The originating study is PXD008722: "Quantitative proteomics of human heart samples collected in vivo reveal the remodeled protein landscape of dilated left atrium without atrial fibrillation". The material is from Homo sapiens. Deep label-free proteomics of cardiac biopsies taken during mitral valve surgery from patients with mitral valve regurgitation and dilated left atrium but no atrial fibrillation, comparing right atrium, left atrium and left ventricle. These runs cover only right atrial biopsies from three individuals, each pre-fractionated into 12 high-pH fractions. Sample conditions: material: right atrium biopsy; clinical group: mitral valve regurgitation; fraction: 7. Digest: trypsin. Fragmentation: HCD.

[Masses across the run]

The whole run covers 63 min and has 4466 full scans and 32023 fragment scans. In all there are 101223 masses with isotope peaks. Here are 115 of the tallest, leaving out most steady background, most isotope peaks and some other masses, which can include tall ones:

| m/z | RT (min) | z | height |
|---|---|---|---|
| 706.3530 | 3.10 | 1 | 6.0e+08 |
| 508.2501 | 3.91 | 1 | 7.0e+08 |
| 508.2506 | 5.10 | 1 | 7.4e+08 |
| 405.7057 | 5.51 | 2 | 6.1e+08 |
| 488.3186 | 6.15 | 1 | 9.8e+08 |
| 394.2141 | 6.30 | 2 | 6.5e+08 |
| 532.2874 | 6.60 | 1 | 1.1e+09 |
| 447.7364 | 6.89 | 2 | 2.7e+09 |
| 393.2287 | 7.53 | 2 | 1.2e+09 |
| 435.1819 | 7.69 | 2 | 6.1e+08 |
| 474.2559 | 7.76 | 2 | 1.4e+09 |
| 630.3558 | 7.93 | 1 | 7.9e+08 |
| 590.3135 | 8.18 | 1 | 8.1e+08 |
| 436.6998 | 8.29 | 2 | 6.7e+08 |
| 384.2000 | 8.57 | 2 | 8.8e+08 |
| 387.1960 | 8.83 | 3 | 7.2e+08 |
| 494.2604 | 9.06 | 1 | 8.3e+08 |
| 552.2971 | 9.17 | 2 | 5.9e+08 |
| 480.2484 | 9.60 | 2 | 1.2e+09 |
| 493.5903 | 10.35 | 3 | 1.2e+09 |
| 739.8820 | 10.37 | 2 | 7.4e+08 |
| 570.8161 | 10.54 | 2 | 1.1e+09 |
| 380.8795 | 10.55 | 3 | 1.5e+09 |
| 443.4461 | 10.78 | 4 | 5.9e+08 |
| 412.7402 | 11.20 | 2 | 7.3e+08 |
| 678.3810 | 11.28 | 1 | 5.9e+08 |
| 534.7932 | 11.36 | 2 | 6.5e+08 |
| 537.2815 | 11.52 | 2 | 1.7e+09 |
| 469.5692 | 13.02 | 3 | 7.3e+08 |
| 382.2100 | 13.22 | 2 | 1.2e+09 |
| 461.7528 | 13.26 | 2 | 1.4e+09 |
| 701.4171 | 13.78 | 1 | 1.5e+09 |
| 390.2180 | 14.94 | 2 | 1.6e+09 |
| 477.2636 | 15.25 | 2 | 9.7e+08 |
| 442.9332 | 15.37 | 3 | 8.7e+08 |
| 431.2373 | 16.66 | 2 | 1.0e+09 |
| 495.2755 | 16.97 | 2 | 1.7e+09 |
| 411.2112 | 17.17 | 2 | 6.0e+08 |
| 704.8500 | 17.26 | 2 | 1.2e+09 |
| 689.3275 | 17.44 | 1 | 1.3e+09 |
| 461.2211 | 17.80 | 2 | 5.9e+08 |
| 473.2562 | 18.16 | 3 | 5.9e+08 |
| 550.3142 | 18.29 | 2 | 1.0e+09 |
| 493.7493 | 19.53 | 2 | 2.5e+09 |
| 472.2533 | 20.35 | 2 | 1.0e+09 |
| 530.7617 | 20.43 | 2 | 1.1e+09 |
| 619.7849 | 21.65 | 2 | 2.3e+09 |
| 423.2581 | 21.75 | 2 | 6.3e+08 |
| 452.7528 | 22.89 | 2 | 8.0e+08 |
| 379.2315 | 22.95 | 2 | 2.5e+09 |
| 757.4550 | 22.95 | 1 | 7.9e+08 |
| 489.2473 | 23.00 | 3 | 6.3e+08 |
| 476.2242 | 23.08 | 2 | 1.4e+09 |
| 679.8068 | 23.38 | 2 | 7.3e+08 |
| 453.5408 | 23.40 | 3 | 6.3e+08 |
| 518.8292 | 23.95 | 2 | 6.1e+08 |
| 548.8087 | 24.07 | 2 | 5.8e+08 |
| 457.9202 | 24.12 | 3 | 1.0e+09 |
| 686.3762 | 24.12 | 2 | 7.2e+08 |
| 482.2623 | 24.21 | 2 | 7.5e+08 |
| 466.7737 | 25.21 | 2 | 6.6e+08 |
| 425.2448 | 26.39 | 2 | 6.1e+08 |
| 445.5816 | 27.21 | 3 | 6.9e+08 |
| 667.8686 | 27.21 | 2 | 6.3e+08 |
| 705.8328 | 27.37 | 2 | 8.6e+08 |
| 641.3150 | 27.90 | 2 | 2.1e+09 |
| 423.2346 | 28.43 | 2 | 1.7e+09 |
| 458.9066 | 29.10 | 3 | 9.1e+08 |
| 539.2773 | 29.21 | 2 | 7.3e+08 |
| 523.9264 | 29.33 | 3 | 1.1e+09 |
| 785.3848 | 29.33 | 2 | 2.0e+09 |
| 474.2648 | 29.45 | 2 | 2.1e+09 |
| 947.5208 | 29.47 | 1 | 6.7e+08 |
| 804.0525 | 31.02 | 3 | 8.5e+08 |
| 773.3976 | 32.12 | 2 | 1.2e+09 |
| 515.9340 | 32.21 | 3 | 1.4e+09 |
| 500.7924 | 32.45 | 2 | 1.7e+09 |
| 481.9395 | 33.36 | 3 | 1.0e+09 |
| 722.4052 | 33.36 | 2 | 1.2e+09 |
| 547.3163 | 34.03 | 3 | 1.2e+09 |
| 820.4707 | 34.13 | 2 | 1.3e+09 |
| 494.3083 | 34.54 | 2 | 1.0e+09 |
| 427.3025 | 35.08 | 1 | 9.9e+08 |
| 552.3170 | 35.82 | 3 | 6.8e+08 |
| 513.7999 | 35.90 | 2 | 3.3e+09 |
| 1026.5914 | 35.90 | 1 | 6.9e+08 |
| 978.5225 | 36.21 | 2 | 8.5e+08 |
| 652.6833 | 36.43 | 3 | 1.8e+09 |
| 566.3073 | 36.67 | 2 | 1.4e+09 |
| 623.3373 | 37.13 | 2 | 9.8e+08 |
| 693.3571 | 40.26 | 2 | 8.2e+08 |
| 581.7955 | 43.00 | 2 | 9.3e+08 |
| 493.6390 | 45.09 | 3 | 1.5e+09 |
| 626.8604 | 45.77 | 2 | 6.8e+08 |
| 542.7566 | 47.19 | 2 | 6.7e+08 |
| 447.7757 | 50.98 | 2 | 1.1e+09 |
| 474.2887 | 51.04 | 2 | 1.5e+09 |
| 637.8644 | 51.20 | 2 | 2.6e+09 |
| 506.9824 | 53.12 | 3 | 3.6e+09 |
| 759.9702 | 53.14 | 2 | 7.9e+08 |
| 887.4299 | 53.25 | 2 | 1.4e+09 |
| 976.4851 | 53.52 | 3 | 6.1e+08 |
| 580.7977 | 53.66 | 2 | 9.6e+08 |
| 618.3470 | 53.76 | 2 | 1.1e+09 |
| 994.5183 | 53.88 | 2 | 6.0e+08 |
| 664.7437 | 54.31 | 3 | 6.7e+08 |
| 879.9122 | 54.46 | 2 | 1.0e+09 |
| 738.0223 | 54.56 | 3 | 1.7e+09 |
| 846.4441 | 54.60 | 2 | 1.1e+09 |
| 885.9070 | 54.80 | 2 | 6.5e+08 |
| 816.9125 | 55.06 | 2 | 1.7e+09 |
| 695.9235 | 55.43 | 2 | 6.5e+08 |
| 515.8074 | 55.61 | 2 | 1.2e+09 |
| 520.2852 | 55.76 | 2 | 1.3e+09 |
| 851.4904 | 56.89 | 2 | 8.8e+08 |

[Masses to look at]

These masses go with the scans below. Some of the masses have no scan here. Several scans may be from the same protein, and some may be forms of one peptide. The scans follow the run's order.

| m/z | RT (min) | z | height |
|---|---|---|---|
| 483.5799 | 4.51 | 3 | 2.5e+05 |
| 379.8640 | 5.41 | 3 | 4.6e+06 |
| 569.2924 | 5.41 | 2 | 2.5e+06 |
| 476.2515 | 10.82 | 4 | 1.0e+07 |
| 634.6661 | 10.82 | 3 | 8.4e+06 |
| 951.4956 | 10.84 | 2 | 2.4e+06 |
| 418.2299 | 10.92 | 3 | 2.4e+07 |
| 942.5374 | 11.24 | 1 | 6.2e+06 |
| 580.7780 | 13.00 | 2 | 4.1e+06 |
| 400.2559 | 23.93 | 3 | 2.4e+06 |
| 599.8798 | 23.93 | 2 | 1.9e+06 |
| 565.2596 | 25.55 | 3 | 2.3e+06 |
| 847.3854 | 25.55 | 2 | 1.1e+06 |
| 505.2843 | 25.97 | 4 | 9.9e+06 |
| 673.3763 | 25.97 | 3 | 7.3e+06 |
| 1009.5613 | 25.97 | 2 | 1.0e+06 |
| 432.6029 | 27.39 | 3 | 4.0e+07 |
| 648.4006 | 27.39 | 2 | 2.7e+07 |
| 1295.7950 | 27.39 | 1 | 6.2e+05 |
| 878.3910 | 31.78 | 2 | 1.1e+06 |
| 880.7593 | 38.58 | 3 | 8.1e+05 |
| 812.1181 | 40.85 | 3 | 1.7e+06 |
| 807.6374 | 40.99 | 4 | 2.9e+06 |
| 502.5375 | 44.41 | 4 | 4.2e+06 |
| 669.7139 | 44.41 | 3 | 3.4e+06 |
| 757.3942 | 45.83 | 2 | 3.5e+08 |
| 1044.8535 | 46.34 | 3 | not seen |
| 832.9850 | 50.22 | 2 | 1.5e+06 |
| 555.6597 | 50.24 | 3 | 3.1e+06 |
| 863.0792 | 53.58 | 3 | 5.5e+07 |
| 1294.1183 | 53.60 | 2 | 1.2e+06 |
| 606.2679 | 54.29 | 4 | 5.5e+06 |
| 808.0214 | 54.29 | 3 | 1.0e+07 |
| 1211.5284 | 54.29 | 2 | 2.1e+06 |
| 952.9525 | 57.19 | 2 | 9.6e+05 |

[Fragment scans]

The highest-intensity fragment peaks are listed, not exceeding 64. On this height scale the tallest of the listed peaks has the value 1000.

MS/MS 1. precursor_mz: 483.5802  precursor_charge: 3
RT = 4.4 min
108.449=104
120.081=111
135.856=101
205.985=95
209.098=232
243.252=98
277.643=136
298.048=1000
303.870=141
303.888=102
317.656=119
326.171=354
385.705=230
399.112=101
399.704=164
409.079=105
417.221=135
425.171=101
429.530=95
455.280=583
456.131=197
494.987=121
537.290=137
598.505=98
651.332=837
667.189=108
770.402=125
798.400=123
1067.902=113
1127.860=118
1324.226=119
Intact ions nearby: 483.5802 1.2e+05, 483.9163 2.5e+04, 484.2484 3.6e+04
Fragment matches: 417.221: y(3), 277.643: y(4)++, 537.290: b(4), 651.332: b(5), 326.171: b(5)++, 798.400: b(6), 399.704: b(6)++, 317.656: b(5)-NH3++, 770.402: a(6), 120.081: imm. F
Proposed sequence: RKHDNFPHNQR (99%)
Source protein: Translin-associated protein X (TSNAX, Q99598)

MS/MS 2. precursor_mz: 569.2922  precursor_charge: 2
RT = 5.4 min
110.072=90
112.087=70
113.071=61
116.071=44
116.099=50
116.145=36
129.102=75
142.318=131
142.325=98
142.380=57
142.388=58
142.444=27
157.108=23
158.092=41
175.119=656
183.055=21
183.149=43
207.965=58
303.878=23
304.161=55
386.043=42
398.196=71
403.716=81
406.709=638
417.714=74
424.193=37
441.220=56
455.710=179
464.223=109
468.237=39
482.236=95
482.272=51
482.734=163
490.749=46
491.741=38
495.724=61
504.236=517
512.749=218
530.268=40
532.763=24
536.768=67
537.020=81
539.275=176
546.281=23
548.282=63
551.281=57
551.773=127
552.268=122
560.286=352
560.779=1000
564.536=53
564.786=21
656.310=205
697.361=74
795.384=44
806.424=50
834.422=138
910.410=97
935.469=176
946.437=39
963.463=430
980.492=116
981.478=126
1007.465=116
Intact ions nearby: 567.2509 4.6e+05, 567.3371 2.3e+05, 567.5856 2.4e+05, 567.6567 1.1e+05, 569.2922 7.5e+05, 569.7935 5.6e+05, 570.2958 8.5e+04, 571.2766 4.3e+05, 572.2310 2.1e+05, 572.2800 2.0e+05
Fragment matches: 175.119: y(1), 304.161: y(2), 441.220: y(3), 656.310: y(5), 406.709: y(6)++, 464.223: y(7)++, 512.749: y(8)++, 482.272: b(4), 697.361: b(6), 834.422: b(7), 417.714: b(7)++, 963.463: b(8), 482.236: b(8)++, 157.108: y(1)-H2O, 158.092: y(1)-NH3, 424.193: y(3)-NH3, 795.384: y(6)-NH3, 398.196: y(6)-NH3++, 910.410: y(7)-NH3, 455.710: y(7)-NH3++, 1007.465: y(8)-NH3, 504.236: y(8)-NH3++, 946.437: b(8)-NH3, 183.149: a(2), 806.424: a(7), 935.469: a(8), 560.286: precursor-H2O++, 560.779: precursor-NH3++, 110.072: imm. H, 112.087: imm. R-NH3
Proposed sequence: LPDRSQHER (99%)
Source protein: NADH dehydrogenase [ubiquinone] 1 beta subcomplex subunit 8, mitochondrial (NDUFB8, O95169)

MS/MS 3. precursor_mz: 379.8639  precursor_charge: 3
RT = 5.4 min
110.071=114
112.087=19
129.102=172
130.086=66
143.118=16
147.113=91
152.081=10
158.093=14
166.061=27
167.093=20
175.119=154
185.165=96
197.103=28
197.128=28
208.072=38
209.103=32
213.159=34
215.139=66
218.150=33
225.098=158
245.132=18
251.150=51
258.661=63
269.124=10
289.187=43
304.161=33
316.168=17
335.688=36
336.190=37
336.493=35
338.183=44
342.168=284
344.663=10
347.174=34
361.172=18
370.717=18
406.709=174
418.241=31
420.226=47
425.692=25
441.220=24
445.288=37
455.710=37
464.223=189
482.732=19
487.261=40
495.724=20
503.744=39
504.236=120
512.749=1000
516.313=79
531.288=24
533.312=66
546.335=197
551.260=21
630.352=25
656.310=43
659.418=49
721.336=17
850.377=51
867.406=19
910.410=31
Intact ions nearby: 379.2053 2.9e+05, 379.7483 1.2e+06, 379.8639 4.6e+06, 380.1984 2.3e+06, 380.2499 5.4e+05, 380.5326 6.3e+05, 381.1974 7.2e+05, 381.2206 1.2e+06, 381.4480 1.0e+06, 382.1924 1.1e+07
The same neutral mass as scan 2, in a different charge state and at about the same time. The peaks in common include scan 2's y(1), y(2), y(3), y(5), y(6)++, y(7)++ and y(8)++.
Fragment matches: 175.119: y(1), 304.161: y(2), 441.220: y(3), 656.310: y(5), 406.709: y(6)++, 464.223: y(7)++, 512.749: y(8)++, 342.168: y(8)+++, 158.093: y(1)-NH3, 910.410: y(7)-NH3, 455.710: y(7)-NH3++, 503.744: y(8)-H2O++, 504.236: y(8)-NH3++, 721.336: int(PDRSQH), 110.071: imm. H, 112.087: imm. R-NH3
Proposed sequence: LPDRSQHER (99%)
Source protein: NADH dehydrogenase [ubiquinone] 1 beta subcomplex subunit 8, mitochondrial (NDUFB8, O95169)
Another precursor seems to contribute: SHIMAAK, charge 2, m/z 379.21; its peaks: 147.113: y(1), 218.150: y(2), 225.098: b(2), 289.187: y(3), 338.183: b(3), 420.226: y(4), 533.312: y(5)

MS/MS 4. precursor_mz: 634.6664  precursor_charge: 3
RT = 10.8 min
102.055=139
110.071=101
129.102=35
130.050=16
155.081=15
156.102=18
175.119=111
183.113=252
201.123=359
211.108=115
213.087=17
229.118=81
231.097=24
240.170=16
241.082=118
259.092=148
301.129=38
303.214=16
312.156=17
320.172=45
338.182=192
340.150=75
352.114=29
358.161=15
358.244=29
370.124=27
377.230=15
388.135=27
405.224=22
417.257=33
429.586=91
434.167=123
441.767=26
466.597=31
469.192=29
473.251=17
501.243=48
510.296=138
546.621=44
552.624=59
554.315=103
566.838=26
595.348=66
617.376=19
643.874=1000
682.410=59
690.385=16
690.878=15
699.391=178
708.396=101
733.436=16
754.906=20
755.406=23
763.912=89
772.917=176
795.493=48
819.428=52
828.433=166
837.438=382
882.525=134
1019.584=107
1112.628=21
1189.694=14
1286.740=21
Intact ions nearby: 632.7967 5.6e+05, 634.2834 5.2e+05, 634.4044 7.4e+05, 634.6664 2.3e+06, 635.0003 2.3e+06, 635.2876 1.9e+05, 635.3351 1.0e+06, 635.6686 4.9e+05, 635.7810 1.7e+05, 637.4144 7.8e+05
Fragment matches: 175.119: y(1), 303.214: y(2), 417.257: y(3), 554.315: y(4), 682.410: y(5), 795.493: y(6), 882.525: y(7), 441.767: y(7)++, 1019.584: y(8), 510.296: y(8)++, 566.838: y(9)++, 1189.694: y(10), 595.348: y(10)++, 1286.740: y(11), 643.874: y(11)++, 708.396: y(12)++, 772.917: y(13)++, 837.438: y(14)++, 229.118: b(2), 358.161: b(3), 699.391: y(12)-H2O++, 763.912: y(13)-H2O++, 828.433: y(14)-H2O++, 211.108: b(2)-H2O, 340.150: b(3)-H2O, 469.192: b(4)-H2O, 102.055: a(1), 201.123: a(2), 155.081: int(PG), 231.097: int(EE-CO), 241.082: int(EE-H2O), 259.092: int(EE), 320.172: int(IHS-H2O), 338.182: int(IHS), 370.124: int(EEE-H2O), 388.135: int(EEE), 405.224: int(PGIH), 110.071: imm. H
Proposed sequence: EVEEEPGIHSLKHNKR (99%)
Source protein: Hypoxia up-regulated protein 1 (HYOU1, Q9Y4L1)

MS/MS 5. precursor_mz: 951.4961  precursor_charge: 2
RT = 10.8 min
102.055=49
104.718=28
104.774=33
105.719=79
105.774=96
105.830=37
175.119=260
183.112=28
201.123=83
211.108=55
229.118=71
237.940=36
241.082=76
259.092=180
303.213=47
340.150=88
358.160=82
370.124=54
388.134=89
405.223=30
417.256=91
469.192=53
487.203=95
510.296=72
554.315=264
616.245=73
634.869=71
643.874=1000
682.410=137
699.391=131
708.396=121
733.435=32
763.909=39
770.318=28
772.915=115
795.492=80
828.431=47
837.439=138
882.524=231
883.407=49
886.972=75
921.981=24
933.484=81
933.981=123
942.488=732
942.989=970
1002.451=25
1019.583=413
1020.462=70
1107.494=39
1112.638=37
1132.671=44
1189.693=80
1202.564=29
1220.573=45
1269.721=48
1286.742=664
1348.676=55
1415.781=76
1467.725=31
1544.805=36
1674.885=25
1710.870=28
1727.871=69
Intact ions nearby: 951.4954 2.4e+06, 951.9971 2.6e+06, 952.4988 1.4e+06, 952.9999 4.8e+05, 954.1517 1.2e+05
Same neutral mass as scan 4, in a different charge state and at about the same time. Recurring here: that scan's y(8), y(8)++, y(10), y(11), y(11)++, y(12)++, y(13)++ and y(14)++.
Fragment matches: 175.119: y(1), 303.213: y(2), 417.256: y(3), 554.315: y(4), 682.410: y(5), 795.492: y(6), 882.524: y(7), 1019.583: y(8), 510.296: y(8)++, 1132.671: y(9), 1189.693: y(10), 1286.742: y(11), 643.874: y(11)++, 1415.781: y(12), 708.396: y(12)++, 772.915: y(13)++, 837.439: y(14)++, 886.972: y(15)++, 229.118: b(2), 358.160: b(3), 487.203: b(4), 616.245: b(5), 770.318: b(7), 883.407: b(8), 1020.462: b(9), 1107.494: b(10), 1220.573: b(11), 1348.676: b(12), 1727.871: b(15), 1269.721: y(11)-NH3, 634.869: y(11)-H2O++, 699.391: y(12)-H2O++, 763.909: y(13)-H2O++, 828.431: y(14)-H2O++, 211.108: b(2)-H2O, 340.150: b(3)-H2O, 469.192: b(4)-H2O, 1002.451: b(9)-H2O, 1202.564: b(11)-H2O, 1467.725: b(13)-H2O, 102.055: a(1), 201.123: a(2), 942.488: precursor-H2O++, 942.989: precursor-NH3++, 241.082: int(EE-H2O), 259.092: int(EE), 370.124: int(EEE-H2O), 388.134: int(EEE), 405.223: int(PGIH)
Proposed sequence: EVEEEPGIHSLKHNKR (99%)
Source protein: Hypoxia up-regulated protein 1 (HYOU1, Q9Y4L1)

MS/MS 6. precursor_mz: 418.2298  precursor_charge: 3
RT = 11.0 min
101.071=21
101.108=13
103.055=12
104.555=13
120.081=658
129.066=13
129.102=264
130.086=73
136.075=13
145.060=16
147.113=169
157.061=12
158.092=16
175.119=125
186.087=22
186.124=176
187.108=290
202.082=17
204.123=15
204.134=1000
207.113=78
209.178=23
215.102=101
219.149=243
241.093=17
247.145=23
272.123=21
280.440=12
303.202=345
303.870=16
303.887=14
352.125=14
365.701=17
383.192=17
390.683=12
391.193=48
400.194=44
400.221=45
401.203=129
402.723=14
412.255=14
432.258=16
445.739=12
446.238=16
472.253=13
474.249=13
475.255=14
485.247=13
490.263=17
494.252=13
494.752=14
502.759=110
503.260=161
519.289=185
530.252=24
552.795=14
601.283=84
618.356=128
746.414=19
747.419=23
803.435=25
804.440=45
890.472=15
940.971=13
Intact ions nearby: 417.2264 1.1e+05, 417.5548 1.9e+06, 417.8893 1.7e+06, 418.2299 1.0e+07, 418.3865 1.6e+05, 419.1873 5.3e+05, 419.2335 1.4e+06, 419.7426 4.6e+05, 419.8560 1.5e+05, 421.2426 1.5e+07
Fragment matches: no assignments
Proposed sequence: unknown

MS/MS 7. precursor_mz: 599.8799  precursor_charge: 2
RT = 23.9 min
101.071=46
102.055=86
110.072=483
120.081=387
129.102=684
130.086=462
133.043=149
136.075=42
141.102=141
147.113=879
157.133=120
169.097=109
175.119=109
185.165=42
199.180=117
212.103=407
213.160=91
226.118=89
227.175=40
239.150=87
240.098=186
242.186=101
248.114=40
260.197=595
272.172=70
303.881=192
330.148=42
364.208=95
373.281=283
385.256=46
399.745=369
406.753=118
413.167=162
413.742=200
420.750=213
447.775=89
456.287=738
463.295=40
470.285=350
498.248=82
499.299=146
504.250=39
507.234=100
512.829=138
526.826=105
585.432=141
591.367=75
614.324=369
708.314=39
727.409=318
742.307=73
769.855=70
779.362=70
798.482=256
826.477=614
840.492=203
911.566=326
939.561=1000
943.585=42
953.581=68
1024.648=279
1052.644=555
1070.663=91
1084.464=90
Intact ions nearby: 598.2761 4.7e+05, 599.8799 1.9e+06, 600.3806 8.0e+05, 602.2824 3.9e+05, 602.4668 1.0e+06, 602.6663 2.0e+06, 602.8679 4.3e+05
Fragment matches: 147.113: y(1), 260.197: y(2), 373.281: y(3), 585.432: y(5), 943.585: y(8), 499.299: b(4), 614.324: b(5), 727.409: b(6), 364.208: b(6)++, 826.477: b(7), 413.742: b(7)++, 939.561: b(8), 470.285: b(8)++, 1052.644: b(9), 526.826: b(9)++, 129.102: y(1)-H2O, 130.086: y(1)-NH3, 242.186: y(2)-H2O, 239.150: b(2)-NH3, 798.482: a(7), 911.566: a(8), 1024.648: a(9), 591.367: precursor-NH3++, 185.165: int(LV-CO), 199.180: int(LL-CO), 213.160: int(LV), 227.175: int(LL)
Proposed sequence: VRKDDLVLLK (99%)
Source protein: Syntaxin-17 (STX17, P56962)

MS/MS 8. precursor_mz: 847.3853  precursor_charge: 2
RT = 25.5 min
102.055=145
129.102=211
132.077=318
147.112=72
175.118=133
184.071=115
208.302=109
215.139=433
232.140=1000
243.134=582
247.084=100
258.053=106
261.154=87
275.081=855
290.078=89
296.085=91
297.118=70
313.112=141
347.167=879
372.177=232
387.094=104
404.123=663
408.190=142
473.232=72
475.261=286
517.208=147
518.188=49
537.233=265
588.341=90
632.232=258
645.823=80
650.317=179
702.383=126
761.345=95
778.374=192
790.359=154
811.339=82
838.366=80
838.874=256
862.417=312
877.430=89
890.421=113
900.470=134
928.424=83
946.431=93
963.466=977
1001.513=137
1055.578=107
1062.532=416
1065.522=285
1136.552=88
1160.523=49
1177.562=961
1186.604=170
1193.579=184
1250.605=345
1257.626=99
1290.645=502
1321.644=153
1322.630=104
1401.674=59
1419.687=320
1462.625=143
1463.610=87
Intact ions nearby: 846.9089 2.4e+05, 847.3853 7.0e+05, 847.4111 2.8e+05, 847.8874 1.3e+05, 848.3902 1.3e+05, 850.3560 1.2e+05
Fragment matches: 175.118: y(1), 232.140: y(2), 347.167: y(3), 475.261: y(4), 588.341: y(5), 702.383: y(6), 862.417: y(7), 963.466: y(8), 1062.532: y(9), 1177.562: y(10), 1290.645: y(11), 645.823: y(11)++, 1419.687: y(12), 790.359: y(13)++, 275.081: b(2), 404.123: b(3), 517.208: b(4), 632.232: b(5), 1462.625: b(12), 946.431: y(8)-NH3, 473.232: y(8)-H2O++, 1160.523: y(10)-NH3, 1401.674: y(12)-H2O, 258.053: b(2)-NH3, 387.094: b(3)-NH3, 247.084: a(2), 838.874: precursor-NH3++, 215.139: int(EL-CO), 243.134: int(EL), 290.078: int(C(cam)E), 518.188: int(C(cam)ELD), 102.055: imm. E
Proposed sequence: NC(cam)ELDVTC(cam)NIKN(deam)GR (99%)
Source protein: Coagulation factor IX (F9, P00740)

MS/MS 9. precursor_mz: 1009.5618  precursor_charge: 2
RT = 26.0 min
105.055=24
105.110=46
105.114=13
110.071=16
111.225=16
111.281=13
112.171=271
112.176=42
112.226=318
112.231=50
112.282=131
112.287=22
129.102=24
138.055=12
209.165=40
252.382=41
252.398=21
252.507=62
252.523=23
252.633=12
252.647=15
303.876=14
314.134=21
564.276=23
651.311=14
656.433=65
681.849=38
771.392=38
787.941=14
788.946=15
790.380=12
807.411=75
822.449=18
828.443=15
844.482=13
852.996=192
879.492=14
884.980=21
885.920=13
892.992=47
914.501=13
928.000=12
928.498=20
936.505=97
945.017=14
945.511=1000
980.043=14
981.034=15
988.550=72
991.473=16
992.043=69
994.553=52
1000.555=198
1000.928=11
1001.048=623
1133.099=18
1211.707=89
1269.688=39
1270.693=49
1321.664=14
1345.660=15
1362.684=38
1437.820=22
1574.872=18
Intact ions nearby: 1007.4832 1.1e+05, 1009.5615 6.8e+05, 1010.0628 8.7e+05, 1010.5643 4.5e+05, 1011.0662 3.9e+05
Fragment matches: 656.433: y(6), 1211.707: y(11), 852.996: y(15)++, 314.134: b(3), 564.276: b(5), 651.311: b(6), 807.411: b(7), 1362.684: b(12), 681.849: b(12)++, 892.992: b(16)++, 936.505: b(17)++, 129.102: y(1)-H2O, 1437.820: y(13)-NH3, 1574.872: y(14)-NH3, 787.941: y(14)-NH3++, 844.482: y(15)-NH3++, 790.380: b(7)-NH3, 1345.660: b(12)-NH3, 771.392: b(14)-NH3++, 928.000: b(17)-NH3++, 1000.555: precursor-H2O++, 1001.048: precursor-NH3++, 110.071: imm. H, 928.498: b(17)-NH3++ M+1
Proposed sequence: (ac)-AAEIHSRPQSSRPVLLSK (90%)
Source protein: WD repeat and FYVE domain-containing protein 1 (WDFY1, Q8IWB7)

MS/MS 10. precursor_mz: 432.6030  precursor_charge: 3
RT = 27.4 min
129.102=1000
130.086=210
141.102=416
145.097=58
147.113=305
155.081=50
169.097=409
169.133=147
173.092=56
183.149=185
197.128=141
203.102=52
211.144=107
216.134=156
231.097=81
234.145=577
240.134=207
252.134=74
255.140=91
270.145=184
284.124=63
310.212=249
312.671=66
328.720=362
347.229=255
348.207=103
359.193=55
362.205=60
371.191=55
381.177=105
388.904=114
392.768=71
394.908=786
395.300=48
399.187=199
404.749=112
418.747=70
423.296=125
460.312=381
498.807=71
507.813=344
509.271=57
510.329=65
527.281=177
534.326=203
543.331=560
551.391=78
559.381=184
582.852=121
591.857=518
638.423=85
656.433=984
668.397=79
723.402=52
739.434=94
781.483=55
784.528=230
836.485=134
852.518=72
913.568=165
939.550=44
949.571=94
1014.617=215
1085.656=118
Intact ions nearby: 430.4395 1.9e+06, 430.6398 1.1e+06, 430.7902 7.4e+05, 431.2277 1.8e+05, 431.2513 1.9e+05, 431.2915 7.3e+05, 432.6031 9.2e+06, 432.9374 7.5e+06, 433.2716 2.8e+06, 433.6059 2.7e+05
Fragment matches: 147.113: y(1), 234.145: y(2), 347.229: y(3), 460.312: y(4), 559.381: y(5), 656.433: y(6), 328.720: y(6)++, 784.528: y(7), 392.768: y(7)++, 913.568: y(8), 1014.617: y(9), 507.813: y(9)++, 1085.656: y(10), 543.331: y(10)++, 591.857: y(11)++, 394.908: y(11)+++, 211.144: b(2), 836.485: b(8), 418.747: b(8)++, 949.571: b(9), 129.102: y(1)-H2O, 130.086: y(1)-NH3, 216.134: y(2)-H2O, 638.423: y(6)-H2O, 498.807: y(9)-H2O++, 534.326: y(10)-H2O++, 582.852: y(11)-H2O++, 183.149: a(2), 141.102: int(PA-CO), 145.097: int(AT-CO), 155.081: int(AT-H2O), 169.097: int(PA), 169.133: int(PV-CO), 173.092: int(AT), 197.128: int(PV), 203.102: int(TE-CO), 231.097: int(TE), 252.134: int(PAT-H2O), 270.145: int(PAT), 310.212: int(PVL), 359.193: int(TEK), 399.187: int(PATE), 423.296: int(PVLL), 510.329: int(PVLLS), 527.281: int(PATEK)
Proposed sequence: LPATEKPVLLSK (99%)
Source protein: Hypoxia up-regulated protein 1 (HYOU1, Q9Y4L1)

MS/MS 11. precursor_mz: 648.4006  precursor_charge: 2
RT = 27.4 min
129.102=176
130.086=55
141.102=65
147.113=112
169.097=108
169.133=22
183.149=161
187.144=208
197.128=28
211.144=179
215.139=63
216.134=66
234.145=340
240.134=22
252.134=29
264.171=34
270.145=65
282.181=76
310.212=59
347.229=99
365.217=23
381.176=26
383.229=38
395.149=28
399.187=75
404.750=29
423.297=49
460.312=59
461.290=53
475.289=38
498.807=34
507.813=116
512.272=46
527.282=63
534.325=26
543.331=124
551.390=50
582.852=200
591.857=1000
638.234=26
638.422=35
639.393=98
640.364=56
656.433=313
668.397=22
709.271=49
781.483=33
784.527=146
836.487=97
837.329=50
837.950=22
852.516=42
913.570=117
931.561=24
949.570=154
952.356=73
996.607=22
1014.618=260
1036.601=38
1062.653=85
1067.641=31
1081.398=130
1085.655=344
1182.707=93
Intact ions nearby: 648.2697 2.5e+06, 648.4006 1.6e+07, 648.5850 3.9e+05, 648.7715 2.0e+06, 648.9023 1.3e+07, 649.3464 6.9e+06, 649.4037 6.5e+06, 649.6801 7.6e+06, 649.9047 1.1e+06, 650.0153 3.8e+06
The same neutral mass as scan 10, in a different charge state and at about the same time. Shared peaks include scan 10's y(6), y(7), y(8), y(9), y(9)++, y(10), y(10)++ and y(11)++.
Fragment matches: 147.113: y(1), 234.145: y(2), 347.229: y(3), 460.312: y(4), 656.433: y(6), 784.527: y(7), 913.570: y(8), 1014.618: y(9), 507.813: y(9)++, 1085.655: y(10), 543.331: y(10)++, 1182.707: y(11), 591.857: y(11)++, 211.144: b(2), 282.181: b(3), 383.229: b(4), 512.272: b(5), 640.364: b(6), 836.487: b(8), 949.570: b(9), 475.289: b(9)++, 1062.653: b(10), 129.102: y(1)-H2O, 130.086: y(1)-NH3, 216.134: y(2)-H2O, 638.422: y(6)-H2O, 996.607: y(9)-H2O, 498.807: y(9)-H2O++, 1067.641: y(10)-H2O, 534.325: y(10)-H2O++, 582.852: y(11)-H2O++, 264.171: b(3)-H2O, 365.217: b(4)-H2O, 931.561: b(9)-H2O, 183.149: a(2), 639.393: precursor-H2O++, 141.102: int(PA-CO), 169.097: int(PA), 169.133: int(PV-CO), 197.128: int(PV), 252.134: int(PAT-H2O), 270.145: int(PAT), 310.212: int(PVL), 399.187: int(PATE), 423.297: int(PVLL), 527.282: int(PATEK)
Proposed sequence: LPATEKPVLLSK (99%)
Source protein: Hypoxia up-regulated protein 1 (HYOU1, Q9Y4L1)

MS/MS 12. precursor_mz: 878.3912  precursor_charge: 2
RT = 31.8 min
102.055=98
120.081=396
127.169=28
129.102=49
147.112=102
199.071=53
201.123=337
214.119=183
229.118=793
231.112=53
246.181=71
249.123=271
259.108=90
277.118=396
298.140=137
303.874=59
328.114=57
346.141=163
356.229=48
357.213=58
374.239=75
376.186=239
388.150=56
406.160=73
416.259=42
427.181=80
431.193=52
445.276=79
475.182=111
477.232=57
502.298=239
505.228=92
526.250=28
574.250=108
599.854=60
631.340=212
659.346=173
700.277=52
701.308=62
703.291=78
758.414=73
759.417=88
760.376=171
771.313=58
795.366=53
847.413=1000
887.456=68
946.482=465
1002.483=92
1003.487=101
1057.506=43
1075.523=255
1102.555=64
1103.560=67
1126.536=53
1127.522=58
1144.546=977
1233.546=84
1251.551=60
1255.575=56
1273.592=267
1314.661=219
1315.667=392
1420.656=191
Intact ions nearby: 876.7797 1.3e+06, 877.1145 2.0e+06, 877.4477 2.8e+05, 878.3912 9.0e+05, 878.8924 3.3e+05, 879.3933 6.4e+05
Fragment matches: no assignments
Proposed sequence: unidentified

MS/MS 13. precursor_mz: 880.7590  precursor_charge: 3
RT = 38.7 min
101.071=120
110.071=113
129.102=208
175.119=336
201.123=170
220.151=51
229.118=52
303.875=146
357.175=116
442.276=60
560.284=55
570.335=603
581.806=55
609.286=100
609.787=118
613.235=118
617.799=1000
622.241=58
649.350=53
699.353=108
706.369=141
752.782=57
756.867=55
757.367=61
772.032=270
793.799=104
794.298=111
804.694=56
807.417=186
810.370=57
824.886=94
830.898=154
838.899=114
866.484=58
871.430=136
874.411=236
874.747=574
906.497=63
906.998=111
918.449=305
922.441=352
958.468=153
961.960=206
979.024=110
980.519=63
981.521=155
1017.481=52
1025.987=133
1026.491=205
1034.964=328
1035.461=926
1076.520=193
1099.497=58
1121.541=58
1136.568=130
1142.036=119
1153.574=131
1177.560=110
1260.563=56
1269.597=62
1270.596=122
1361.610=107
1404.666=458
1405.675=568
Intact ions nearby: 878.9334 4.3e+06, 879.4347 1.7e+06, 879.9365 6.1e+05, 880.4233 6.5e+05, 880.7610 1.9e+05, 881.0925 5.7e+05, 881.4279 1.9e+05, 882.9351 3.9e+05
Fragment matches: 175.119: y(1), 442.276: y(4), 570.335: y(5), 958.468: y(8), 1121.541: y(9), 1404.666: y(11), 560.284: b(9)++, 617.799: b(10)++, 1034.964: b(16)++, 609.286: b(10)-NH3++, 874.411: precursor-NH3+++, 101.071: imm. Q, 110.071: imm. H, 609.787: b(10)-NH3++ M+1, 874.747: precursor-NH3+++ M+1, 1035.461: b(16)++ M+1, 1405.675: y(11) M+1
Proposed sequence: LPDRSQHERDPWYSWDQPGLR with an M+2 precursor (90%)
Source protein: NADH dehydrogenase [ubiquinone] 1 beta subcomplex subunit 8, mitochondrial (NDUFB8, O95169)

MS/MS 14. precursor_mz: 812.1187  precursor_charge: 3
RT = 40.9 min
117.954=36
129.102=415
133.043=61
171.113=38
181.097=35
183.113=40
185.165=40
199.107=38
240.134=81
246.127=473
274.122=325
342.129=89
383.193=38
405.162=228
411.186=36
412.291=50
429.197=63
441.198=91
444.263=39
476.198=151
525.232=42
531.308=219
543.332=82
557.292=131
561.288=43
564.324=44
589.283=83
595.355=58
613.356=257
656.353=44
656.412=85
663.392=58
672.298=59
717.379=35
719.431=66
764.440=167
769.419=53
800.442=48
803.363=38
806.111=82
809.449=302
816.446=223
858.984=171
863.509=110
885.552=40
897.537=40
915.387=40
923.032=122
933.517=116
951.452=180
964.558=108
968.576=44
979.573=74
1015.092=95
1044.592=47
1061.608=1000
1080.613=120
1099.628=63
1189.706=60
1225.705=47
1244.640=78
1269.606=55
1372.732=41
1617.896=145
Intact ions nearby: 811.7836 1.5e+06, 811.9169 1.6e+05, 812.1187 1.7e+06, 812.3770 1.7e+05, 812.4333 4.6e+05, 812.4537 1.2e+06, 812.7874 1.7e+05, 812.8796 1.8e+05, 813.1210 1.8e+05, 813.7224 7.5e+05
Fragment matches: 564.324: y(4), 663.392: y(5), 764.440: y(6), 863.509: y(7), 964.558: y(8), 1061.608: y(9), 531.308: y(9)++, 1189.706: y(10), 595.355: y(10)++, 1617.896: y(14), 809.449: y(14)++, 858.984: y(15)++, 923.032: y(16)++, 979.573: y(17)++, 1015.092: y(18)++, 1080.613: y(19)++, 274.122: b(2), 405.162: b(3), 476.198: b(4), 589.283: b(5), 717.379: b(6), 816.446: b(7), 1244.640: b(11), 1372.732: b(12), 129.102: y(1)-H2O, 1044.592: y(9)-NH3, 800.442: y(14)-H2O++, 133.043: a(1), 246.127: a(2), 561.288: a(5), 806.111: precursor-NH3+++, 171.113: int(PT-CO), 181.097: int(PT-H2O), 199.107: int(PT), 412.291: int(ALKV), 429.197: int(PTTE), 444.263: int(MALK), 557.292: int(PTTEK)
Proposed sequence: C(cam)LMALKVPTTEKPTVTVNFRK with an M+1 precursor (99%)
Source protein: Eukaryotic translation initiation factor 4 gamma 1 (EIF4G1, Q04637)

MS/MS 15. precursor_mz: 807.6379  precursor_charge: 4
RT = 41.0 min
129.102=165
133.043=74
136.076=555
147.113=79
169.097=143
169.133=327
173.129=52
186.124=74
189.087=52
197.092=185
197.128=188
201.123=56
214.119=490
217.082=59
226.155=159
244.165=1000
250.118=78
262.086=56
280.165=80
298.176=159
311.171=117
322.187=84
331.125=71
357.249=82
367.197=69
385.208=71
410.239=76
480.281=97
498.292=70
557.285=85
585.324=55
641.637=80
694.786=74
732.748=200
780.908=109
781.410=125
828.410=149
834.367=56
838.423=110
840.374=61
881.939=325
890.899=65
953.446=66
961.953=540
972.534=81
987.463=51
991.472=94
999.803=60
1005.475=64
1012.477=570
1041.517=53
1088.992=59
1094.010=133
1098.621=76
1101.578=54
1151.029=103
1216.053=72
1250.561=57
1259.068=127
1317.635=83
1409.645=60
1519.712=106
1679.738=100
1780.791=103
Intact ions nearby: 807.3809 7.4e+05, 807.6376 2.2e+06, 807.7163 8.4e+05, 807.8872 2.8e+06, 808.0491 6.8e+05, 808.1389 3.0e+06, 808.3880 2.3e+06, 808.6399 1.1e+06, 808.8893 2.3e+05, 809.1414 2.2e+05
Fragment matches: 147.113: y(1), 244.165: y(2), 357.249: y(3), 780.908: y(14)++, 838.423: y(15)++, 881.939: y(16)++, 961.953: y(17)++, 641.637: y(17)+++, 1012.477: y(18)++, 1094.010: y(19)++, 1151.029: y(20)++, 1259.068: y(22)++, 1409.645: y(25)++, 1005.475: y(27)+++, 214.119: b(2), 311.171: b(3), 410.239: b(4), 1041.517: b(10), 129.102: y(1)-H2O, 226.155: y(2)-H2O, 953.446: y(17)-NH3++, 1250.561: y(22)-NH3++, 197.092: b(2)-NH3, 781.410: b(8)-NH3, 186.124: a(2), 169.133: int(PV-CO), 173.129: int(VT-CO), 189.087: int(TS), 197.128: int(PV), 201.123: int(VT), 217.082: int(SE), 262.086: int(TC(cam)), 280.165: int(PVT-H2O), 298.176: int(PVT), 331.125: int(SEN), 385.208: int(PVTS), 498.292: int(PVTSL), 585.324: int(PVTSLS), 133.043: imm. C(cam), 136.076: imm. Y
Proposed sequence: VNPVTSLSENYTC(cam)SDSEESSEKDKLAIPK (99%)
Source protein: cGMP-inhibited 3',5'-cyclic phosphodiesterase 3A (PDE3A, Q14432)

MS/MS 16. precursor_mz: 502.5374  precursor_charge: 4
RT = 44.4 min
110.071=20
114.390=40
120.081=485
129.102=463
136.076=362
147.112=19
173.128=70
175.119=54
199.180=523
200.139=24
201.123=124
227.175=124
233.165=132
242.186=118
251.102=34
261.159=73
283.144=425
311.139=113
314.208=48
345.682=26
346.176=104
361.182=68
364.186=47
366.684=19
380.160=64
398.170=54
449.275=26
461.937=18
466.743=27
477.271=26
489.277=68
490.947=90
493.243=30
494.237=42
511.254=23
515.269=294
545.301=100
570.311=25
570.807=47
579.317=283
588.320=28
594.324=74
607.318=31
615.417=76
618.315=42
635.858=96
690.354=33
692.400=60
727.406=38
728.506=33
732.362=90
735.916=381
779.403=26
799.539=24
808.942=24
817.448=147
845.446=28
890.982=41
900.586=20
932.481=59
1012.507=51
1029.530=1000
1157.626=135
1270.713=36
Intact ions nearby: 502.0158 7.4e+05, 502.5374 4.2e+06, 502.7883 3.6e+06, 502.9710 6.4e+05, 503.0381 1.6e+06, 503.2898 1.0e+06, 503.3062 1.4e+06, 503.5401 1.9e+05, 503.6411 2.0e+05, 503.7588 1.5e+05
Fragment matches: 175.119: y(1), 361.182: y(3), 489.277: y(4), 618.315: y(5), 732.362: y(6), 366.684: y(6)++, 845.446: y(7), 932.481: y(8), 466.743: y(8)++, 1029.530: y(9), 515.269: y(9)++, 1157.626: y(10), 579.317: y(10)++, 1270.713: y(11), 635.858: y(11)++, 692.400: y(12)++, 461.937: y(12)+++, 735.916: y(13)++, 490.947: y(13)+++, 817.448: y(14)++, 545.301: y(14)+++, 890.982: y(15)++, 594.324: y(15)+++, 227.175: b(2), 1012.507: y(9)-NH3, 570.311: y(10)-H2O++, 570.807: y(10)-NH3++, 727.406: y(13)-NH3++, 808.942: y(14)-NH3++, 199.180: a(2), 173.128: int(SL-CO), 201.123: int(SL), 233.165: int(IF-CO), 242.186: int(IK), 251.102: int(YS), 261.159: int(IF), 283.144: int(FY-CO), 311.139: int(FY), 314.208: int(SLI), 346.176: int(YSL-H2O), 364.186: int(YSL), 380.160: int(FYS-H2O), 398.170: int(FYS), 477.271: int(YSLI), 511.254: int(IFYS), 120.081: imm. F, 136.076: imm. Y
Proposed sequence: IIFYSLIKPSINEKGER (99%)
Source protein: ATP-dependent RNA helicase SUPV3L1, mitochondrial (SUPV3L1, Q8IYB8)

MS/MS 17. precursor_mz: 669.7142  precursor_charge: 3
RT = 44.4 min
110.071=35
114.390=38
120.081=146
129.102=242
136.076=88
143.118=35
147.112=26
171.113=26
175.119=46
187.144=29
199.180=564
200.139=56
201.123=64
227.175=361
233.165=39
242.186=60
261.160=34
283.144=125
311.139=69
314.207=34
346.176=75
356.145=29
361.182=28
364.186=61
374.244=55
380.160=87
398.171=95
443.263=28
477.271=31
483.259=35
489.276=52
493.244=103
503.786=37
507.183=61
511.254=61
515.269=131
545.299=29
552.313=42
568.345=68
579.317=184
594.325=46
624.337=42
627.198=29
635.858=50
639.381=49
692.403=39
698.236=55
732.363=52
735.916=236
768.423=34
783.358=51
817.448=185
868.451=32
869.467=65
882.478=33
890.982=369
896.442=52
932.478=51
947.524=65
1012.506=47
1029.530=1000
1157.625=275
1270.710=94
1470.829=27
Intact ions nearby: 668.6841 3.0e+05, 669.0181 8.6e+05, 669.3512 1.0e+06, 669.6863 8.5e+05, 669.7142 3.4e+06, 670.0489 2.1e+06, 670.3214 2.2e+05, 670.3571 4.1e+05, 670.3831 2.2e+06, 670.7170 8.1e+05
Same neutral mass as scan 16, at another charge and at about the same time. Shared peaks include scan 16's y(11), y(11)++, y(12)++, y(13)++, y(14)++, y(14)+++, y(15)++ and y(15)+++.
Fragment matches: 175.119: y(1), 361.182: y(3), 489.276: y(4), 732.363: y(6), 932.478: y(8), 1029.530: y(9), 515.269: y(9)++, 1157.625: y(10), 579.317: y(10)++, 1270.710: y(11), 635.858: y(11)++, 692.403: y(12)++, 1470.829: y(13), 735.916: y(13)++, 817.448: y(14)++, 545.299: y(14)+++, 890.982: y(15)++, 594.325: y(15)+++, 947.524: y(16)++, 227.175: b(2), 374.244: b(3), 624.337: b(5), 1012.506: y(9)-NH3, 199.180: a(2), 201.123: int(SL), 233.165: int(IF-CO), 242.186: int(IK), 261.160: int(IF), 283.144: int(FY-CO), 311.139: int(FY), 314.207: int(SLI), 346.176: int(YSL-H2O), 364.186: int(YSL), 380.160: int(FYS-H2O), 398.171: int(FYS), 477.271: int(YSLI), 511.254: int(IFYS), 120.081: imm. F, 136.076: imm. Y
Proposed sequence: IIFYSLIKPSINEKGER (99%)
Source protein: ATP-dependent RNA helicase SUPV3L1, mitochondrial (SUPV3L1, Q8IYB8)

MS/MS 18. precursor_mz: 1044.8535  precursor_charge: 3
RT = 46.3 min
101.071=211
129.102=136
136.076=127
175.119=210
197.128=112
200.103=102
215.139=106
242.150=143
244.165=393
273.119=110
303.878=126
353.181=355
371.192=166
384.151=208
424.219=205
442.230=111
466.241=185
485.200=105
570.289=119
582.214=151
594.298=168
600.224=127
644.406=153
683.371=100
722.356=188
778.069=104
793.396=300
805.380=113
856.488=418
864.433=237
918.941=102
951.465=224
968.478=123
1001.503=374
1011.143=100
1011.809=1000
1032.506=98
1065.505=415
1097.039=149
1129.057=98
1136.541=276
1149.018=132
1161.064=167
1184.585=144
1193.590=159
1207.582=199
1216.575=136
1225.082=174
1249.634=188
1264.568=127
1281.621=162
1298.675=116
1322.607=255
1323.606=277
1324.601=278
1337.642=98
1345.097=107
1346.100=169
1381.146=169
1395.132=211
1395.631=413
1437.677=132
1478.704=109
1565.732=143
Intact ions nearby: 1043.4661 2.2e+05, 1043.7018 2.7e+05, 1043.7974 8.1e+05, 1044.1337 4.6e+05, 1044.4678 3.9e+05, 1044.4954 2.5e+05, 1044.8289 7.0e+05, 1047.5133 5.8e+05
Fragment matches: no assignments
Proposed sequence: not identified

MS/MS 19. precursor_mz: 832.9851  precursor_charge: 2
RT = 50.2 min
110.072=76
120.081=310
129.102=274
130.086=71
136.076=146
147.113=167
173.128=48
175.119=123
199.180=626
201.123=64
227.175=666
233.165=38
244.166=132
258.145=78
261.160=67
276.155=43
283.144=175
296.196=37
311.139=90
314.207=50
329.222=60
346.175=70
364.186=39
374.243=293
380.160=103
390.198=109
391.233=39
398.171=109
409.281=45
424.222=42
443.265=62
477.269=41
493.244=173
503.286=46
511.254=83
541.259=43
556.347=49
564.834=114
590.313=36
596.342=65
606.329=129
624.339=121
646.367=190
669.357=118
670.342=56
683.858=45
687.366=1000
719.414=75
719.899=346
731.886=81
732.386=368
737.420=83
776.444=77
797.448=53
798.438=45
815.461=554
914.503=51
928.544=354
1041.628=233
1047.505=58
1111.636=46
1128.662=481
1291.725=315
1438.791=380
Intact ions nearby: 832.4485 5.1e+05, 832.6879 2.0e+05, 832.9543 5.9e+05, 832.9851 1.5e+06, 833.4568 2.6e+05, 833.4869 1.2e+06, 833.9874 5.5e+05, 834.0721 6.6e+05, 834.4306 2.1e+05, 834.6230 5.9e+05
Against scan 16, this peptide measures about 342.16 Da lighter. Recurring here: scan 16's b(2). Shifted by that mass: that scan's y(4) to 147.113 (y(1) here), y(5) to 276.155 (y(2) here), y(6) to 390.198 (y(3) here), y(7) to 503.286 (y(4) here), y(8) to 590.313 (y(5) here).
Fragment matches: 147.113: y(1), 276.155: y(2), 390.198: y(3), 503.286: y(4), 590.313: y(5), 687.366: y(6), 815.461: y(7), 928.544: y(8), 1041.628: y(9), 1128.662: y(10), 564.834: y(10)++, 1291.725: y(11), 646.367: y(11)++, 1438.791: y(12), 719.899: y(12)++, 776.444: y(13)++, 227.175: b(2), 374.243: b(3), 624.339: b(5), 737.420: b(6), 129.102: y(1)-H2O, 130.086: y(1)-NH3, 258.145: y(2)-H2O, 669.357: y(6)-H2O, 670.342: y(6)-NH3, 797.448: y(7)-H2O, 798.438: y(7)-NH3, 1111.636: y(10)-NH3, 606.329: b(5)-H2O, 719.414: b(6)-H2O, 199.180: a(2), 596.342: a(5), 173.128: int(SL-CO), 201.123: int(SL), 233.165: int(IF-CO), 261.160: int(IF), 283.144: int(FY-CO), 296.196: int(SLI-H2O), 311.139: int(FY), 314.207: int(SLI), 346.175: int(YSL-H2O), 364.186: int(YSL), 380.160: int(FYS-H2O), 398.171: int(FYS), 424.222: int(IFY), 477.269: int(YSLI), 511.254: int(IFYS), 541.259: int(PSINE), 120.081: imm. F, 136.076: imm. Y
Proposed sequence: IIFYSLIKPSINEK (99%)
Source protein: ATP-dependent RNA helicase SUPV3L1, mitochondrial (SUPV3L1, Q8IYB8)

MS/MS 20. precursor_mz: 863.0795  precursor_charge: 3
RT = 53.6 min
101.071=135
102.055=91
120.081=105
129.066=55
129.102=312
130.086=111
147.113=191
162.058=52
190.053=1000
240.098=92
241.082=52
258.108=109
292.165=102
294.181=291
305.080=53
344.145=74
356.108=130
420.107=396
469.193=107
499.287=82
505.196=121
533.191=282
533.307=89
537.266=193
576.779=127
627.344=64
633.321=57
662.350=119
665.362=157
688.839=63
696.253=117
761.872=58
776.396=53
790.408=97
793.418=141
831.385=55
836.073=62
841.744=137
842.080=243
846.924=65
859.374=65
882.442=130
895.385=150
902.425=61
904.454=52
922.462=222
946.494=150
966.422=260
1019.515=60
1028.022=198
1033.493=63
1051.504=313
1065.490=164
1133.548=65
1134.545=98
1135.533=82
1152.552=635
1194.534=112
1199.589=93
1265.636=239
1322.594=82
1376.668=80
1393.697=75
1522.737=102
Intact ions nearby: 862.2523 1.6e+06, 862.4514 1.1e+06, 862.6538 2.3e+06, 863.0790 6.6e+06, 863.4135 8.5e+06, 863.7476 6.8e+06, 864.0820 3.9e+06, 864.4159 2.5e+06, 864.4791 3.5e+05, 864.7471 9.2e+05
Fragment matches: 147.113: y(1), 294.181: y(2), 537.266: y(4), 665.362: y(5), 793.418: y(6), 922.462: y(7), 1051.504: y(8), 1152.552: y(9), 576.779: y(9)++, 1265.636: y(10), 633.321: y(10)++, 1393.697: y(11), 1522.737: y(12), 761.872: y(12)++, 846.924: y(14)++, 882.442: y(15)++, 946.494: y(16)++, 1028.022: y(17)++, 1199.589: y(20)++, 190.053: b(1), 305.080: b(2), 420.107: b(3), 533.191: b(4), 696.253: b(5), 895.385: b(7), 966.422: b(8), 1065.490: b(9), 1194.534: b(10), 1322.594: b(11), 129.102: y(1)-H2O, 130.086: y(1)-NH3, 776.396: y(6)-NH3, 904.454: y(7)-H2O, 1033.493: y(8)-H2O, 1134.545: y(9)-H2O, 1135.533: y(9)-NH3, 1376.668: y(11)-NH3, 688.839: y(11)-NH3++, 1019.515: y(17)-NH3++, 241.082: b(2)-CH4SO, 356.108: b(3)-CH4SO, 469.193: b(4)-CH4SO, 831.385: b(7)-CH4SO, 902.425: b(8)-CH4SO, 162.058: a(1), 505.196: a(4), 841.744: precursor-CH4SO+++, 240.098: int(EQ-H2O), 258.108: int(EQ), 292.165: int(YK), 344.145: int(DDI), 101.071: imm. Q, 102.055: imm. E, 120.081: imm. F, 842.080: precursor-CH4SO+++ M+1
Proposed sequence: (ac)-M(ox)DDIYKAAVEQLTEEQKNEFK (99%)
Source protein: Troponin C, slow skeletal and cardiac muscles (TNNC1, P63316)

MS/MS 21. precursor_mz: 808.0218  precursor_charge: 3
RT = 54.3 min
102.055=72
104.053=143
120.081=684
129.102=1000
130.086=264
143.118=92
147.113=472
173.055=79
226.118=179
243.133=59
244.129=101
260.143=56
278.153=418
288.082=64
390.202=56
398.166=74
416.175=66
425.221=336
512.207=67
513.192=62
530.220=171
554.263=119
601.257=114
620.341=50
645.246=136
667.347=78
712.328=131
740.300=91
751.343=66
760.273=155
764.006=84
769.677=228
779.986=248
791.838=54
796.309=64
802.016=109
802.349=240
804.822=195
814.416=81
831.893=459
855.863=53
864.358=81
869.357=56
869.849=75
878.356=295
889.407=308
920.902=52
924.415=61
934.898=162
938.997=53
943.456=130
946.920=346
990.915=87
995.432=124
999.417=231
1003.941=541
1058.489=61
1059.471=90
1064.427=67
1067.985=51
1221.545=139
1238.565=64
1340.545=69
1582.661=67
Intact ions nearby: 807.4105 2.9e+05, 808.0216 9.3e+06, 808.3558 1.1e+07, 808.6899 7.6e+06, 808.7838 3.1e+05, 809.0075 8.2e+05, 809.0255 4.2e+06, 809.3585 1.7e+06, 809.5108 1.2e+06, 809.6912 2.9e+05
Fragment matches: 147.113: y(1), 278.153: y(2), 425.221: y(3), 554.263: y(4), 667.347: y(5), 814.416: y(6), 943.456: y(7), 1058.489: y(8), 1221.545: y(9), 831.893: y(13)++, 889.407: y(14)++, 946.920: y(15)++, 1003.941: y(16)++, 1067.985: y(17)++, 712.328: y(17)+++, 769.677: y(19)+++, 173.055: b(2), 288.082: b(3), 416.175: b(4), 530.220: b(5), 645.246: b(6), 760.273: b(7), 601.257: b(11)++, 740.300: b(13)++, 804.822: b(14)++, 878.356: b(15)++, 934.898: b(16)++, 999.417: b(17)++, 129.102: y(1)-H2O, 130.086: y(1)-NH3, 260.143: y(2)-H2O, 995.432: y(16)-NH3++, 1059.471: y(17)-NH3++, 398.166: b(4)-H2O, 512.207: b(5)-H2O, 513.192: b(5)-NH3, 796.309: b(14)-NH3++, 869.357: b(15)-H2O++, 869.849: b(15)-NH3++, 990.915: b(17)-NH3++, 802.016: precursor-H2O+++, 802.349: precursor-NH3+++, 243.133: int(LE), 244.129: int(DK), 390.202: int(EFL), 102.055: imm. E, 104.053: imm. M, 120.081: imm. F
Proposed sequence: DGDKNN(deam)DGRIDYDEFLEFMK (99%)
Source protein: Troponin C, slow skeletal and cardiac muscles (TNNC1, P63316)

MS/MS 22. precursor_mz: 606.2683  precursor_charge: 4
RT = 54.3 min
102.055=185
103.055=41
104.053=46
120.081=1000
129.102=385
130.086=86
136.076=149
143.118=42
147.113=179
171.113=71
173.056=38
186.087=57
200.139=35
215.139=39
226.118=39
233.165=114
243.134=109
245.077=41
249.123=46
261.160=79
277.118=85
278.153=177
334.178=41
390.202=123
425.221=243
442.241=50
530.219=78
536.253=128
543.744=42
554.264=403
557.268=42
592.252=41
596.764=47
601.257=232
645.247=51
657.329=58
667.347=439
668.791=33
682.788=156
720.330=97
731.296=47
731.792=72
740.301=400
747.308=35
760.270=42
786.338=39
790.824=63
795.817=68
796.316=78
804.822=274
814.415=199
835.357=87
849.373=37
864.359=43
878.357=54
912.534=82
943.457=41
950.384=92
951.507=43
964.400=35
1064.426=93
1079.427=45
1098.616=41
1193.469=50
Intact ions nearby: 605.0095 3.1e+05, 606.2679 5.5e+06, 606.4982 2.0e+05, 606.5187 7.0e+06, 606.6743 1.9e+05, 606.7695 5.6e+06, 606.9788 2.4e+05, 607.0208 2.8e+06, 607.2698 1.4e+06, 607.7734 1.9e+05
Same neutral mass as scan 21, in a different charge state and at about the same time. Shared peaks include that scan's b(15)++, y(1), y(2), y(3), y(4), y(5), y(6) and y(7).
Fragment matches: 147.113: y(1), 278.153: y(2), 425.221: y(3), 554.264: y(4), 667.347: y(5), 334.178: y(5)++, 814.415: y(6), 943.457: y(7), 668.791: y(10)++, 173.056: b(2), 530.219: b(5), 645.247: b(6), 760.270: b(7), 543.744: b(10)++, 601.257: b(11)++, 682.788: b(12)++, 740.301: b(13)++, 804.822: b(14)++, 878.357: b(15)++, 129.102: y(1)-H2O, 130.086: y(1)-NH3, 536.253: y(4)-H2O, 592.252: b(11)-H2O++, 731.296: b(13)-H2O++, 731.792: b(13)-NH3++, 795.817: b(14)-H2O++, 796.316: b(14)-NH3++, 215.139: int(LE-CO), 233.165: int(FL-CO), 243.134: int(LE), 245.077: int(DE), 249.123: int(EF-CO), 261.160: int(FL), 277.118: int(EF), 390.202: int(EFL), 442.241: int(DGRI), 102.055: imm. E, 104.053: imm. M, 120.081: imm. F, 136.076: imm. Y
Proposed sequence: DGDKNN(deam)DGRIDYDEFLEFMK (85%); alternatively DGDKN(deam)NDGRIDYDEFLEFMK (15%)
The peaks do not settle the modification site.
Source protein: Troponin C, slow skeletal and cardiac muscles (TNNC1, P63316)

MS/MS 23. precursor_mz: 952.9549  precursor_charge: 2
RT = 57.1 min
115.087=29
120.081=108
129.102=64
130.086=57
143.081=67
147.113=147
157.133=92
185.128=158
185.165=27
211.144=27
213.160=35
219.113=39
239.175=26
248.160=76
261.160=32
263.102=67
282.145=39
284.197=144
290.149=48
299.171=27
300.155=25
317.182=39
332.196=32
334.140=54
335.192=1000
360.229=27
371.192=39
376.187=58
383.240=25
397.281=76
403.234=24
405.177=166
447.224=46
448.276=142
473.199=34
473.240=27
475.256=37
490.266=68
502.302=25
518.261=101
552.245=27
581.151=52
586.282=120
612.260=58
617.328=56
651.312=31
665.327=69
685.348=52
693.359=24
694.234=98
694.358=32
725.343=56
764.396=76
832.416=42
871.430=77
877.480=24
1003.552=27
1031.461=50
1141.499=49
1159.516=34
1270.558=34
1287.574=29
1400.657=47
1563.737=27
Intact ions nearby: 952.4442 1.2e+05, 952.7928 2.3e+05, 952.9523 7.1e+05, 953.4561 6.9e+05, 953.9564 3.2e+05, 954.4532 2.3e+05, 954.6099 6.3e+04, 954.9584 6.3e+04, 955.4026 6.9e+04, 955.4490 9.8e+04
Fragment matches: 147.113: y(1), 248.160: y(2), 335.192: y(3), 448.276: y(4), 1141.499: y(11), 143.081: b(2), 290.149: b(3), 405.177: b(4), 518.261: b(5), 665.327: b(6), 764.396: b(7), 877.480: b(8), 129.102: y(1)-H2O, 130.086: y(1)-NH3, 317.182: y(3)-H2O, 115.087: a(2), 490.266: a(5), 185.165: int(VL-CO), 213.160: int(VL), 219.113: int(AF), 261.160: int(IF), 263.102: int(FD), 334.140: int(AFD), 360.229: int(IFV), 371.192: int(LGAE), 376.187: int(FDI), 447.224: int(AFDI), 475.256: int(DIFV), 120.081: imm. F
Proposed sequence: AAFDIFVLGAEDGC(triox)ISTK (80%)
Source protein: Troponin C, slow skeletal and cardiac muscles (TNNC1, P63316), if the peptide is right

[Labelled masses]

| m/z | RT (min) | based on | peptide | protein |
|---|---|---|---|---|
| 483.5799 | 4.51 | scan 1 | RKHDNFPHNQR | TSNAX |
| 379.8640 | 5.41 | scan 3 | LPDRSQHER | NDUFB8 |
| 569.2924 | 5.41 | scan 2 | LPDRSQHER | NDUFB8 |
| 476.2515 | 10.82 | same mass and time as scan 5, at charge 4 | EVEEEPGIHSLKHNKR | HYOU1 |
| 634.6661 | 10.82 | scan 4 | EVEEEPGIHSLKHNKR | HYOU1 |
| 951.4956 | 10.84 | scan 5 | EVEEEPGIHSLKHNKR | HYOU1 |
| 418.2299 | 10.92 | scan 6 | not assigned | - |
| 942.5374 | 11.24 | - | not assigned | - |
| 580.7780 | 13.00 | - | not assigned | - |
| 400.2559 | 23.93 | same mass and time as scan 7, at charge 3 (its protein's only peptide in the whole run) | VRKDDLVLLK | STX17 (rests on one peptide) |
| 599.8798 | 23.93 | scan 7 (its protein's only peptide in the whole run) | VRKDDLVLLK | STX17 (rests on one peptide) |
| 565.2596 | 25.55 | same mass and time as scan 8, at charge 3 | NC(cam)ELDVTC(cam)NIKN(deam)GR | F9 |
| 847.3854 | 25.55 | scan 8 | NC(cam)ELDVTC(cam)NIKN(deam)GR | F9 |
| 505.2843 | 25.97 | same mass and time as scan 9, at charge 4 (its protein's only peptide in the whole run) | (ac)-AAEIHSRPQSSRPVLLSK | WDFY1 (rests on one peptide) |
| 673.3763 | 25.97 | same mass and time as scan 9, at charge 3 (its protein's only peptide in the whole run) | (ac)-AAEIHSRPQSSRPVLLSK | WDFY1 (rests on one peptide) |
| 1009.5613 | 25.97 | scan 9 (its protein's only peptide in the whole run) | (ac)-AAEIHSRPQSSRPVLLSK | WDFY1 (rests on one peptide) |
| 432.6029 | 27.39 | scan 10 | LPATEKPVLLSK | HYOU1 |
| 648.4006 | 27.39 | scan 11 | LPATEKPVLLSK | HYOU1 |
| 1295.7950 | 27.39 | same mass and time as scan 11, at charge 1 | LPATEKPVLLSK | HYOU1 |
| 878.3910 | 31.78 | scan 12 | not assigned | - |
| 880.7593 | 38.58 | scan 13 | LPDRSQHERDPWYSWDQPGLR with an M+2 precursor | NDUFB8 |
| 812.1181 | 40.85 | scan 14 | C(cam)LMALKVPTTEKPTVTVNFRK with an M+1 precursor | EIF4G1 |
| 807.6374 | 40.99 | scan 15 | VNPVTSLSENYTC(cam)SDSEESSEKDKLAIPK | PDE3A |
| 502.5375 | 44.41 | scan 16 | IIFYSLIKPSINEKGER | SUPV3L1 |
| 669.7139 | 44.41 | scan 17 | IIFYSLIKPSINEKGER | SUPV3L1 |
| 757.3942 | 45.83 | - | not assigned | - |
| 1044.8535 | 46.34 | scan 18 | not assigned | - |
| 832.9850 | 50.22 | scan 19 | IIFYSLIKPSINEK | SUPV3L1 |
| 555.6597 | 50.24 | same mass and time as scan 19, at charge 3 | IIFYSLIKPSINEK | SUPV3L1 |
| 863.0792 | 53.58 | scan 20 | (ac)-M(ox)DDIYKAAVEQLTEEQKNEFK | TNNC1 |
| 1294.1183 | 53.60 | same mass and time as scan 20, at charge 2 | (ac)-M(ox)DDIYKAAVEQLTEEQKNEFK | TNNC1 |
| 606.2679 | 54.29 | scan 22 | DGDKNN(deam)DGRIDYDEFLEFMK (site uncertain) | TNNC1 |
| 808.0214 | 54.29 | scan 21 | DGDKNN(deam)DGRIDYDEFLEFMK | TNNC1 |
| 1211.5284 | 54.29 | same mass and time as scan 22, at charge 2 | DGDKNN(deam)DGRIDYDEFLEFMK (site uncertain) | TNNC1 |
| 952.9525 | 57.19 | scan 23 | AAFDIFVLGAEDGC(triox)ISTK (uncertain) | TNNC1, if the peptide is right |

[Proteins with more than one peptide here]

- Scans 2, 3 and 13: 2 peptides of NADH dehydrogenase [ubiquinone] 1 beta subcomplex subunit 8, mitochondrial (NDUFB8, O95169). These scans cover residues 78-98 of its 186 residues.
- Scans 4, 5, 10 and 11: 2 peptides of Hypoxia up-regulated protein 1 (HYOU1, Q9Y4L1). These scans cover residues 452-467 and 878-889 of its 999 residues.
- Scans 16, 17 and 19: 2 peptides of ATP-dependent RNA helicase SUPV3L1, mitochondrial (SUPV3L1, Q8IYB8). These scans cover residues 438-454 of its 786 residues.
- Scans 20, 21 and 22: 2 peptides of Troponin C, slow skeletal and cardiac muscles (TNNC1, P63316). These scans cover residues 1-21 and 139-158 of its 161 residues. Scan 23 may belong here too.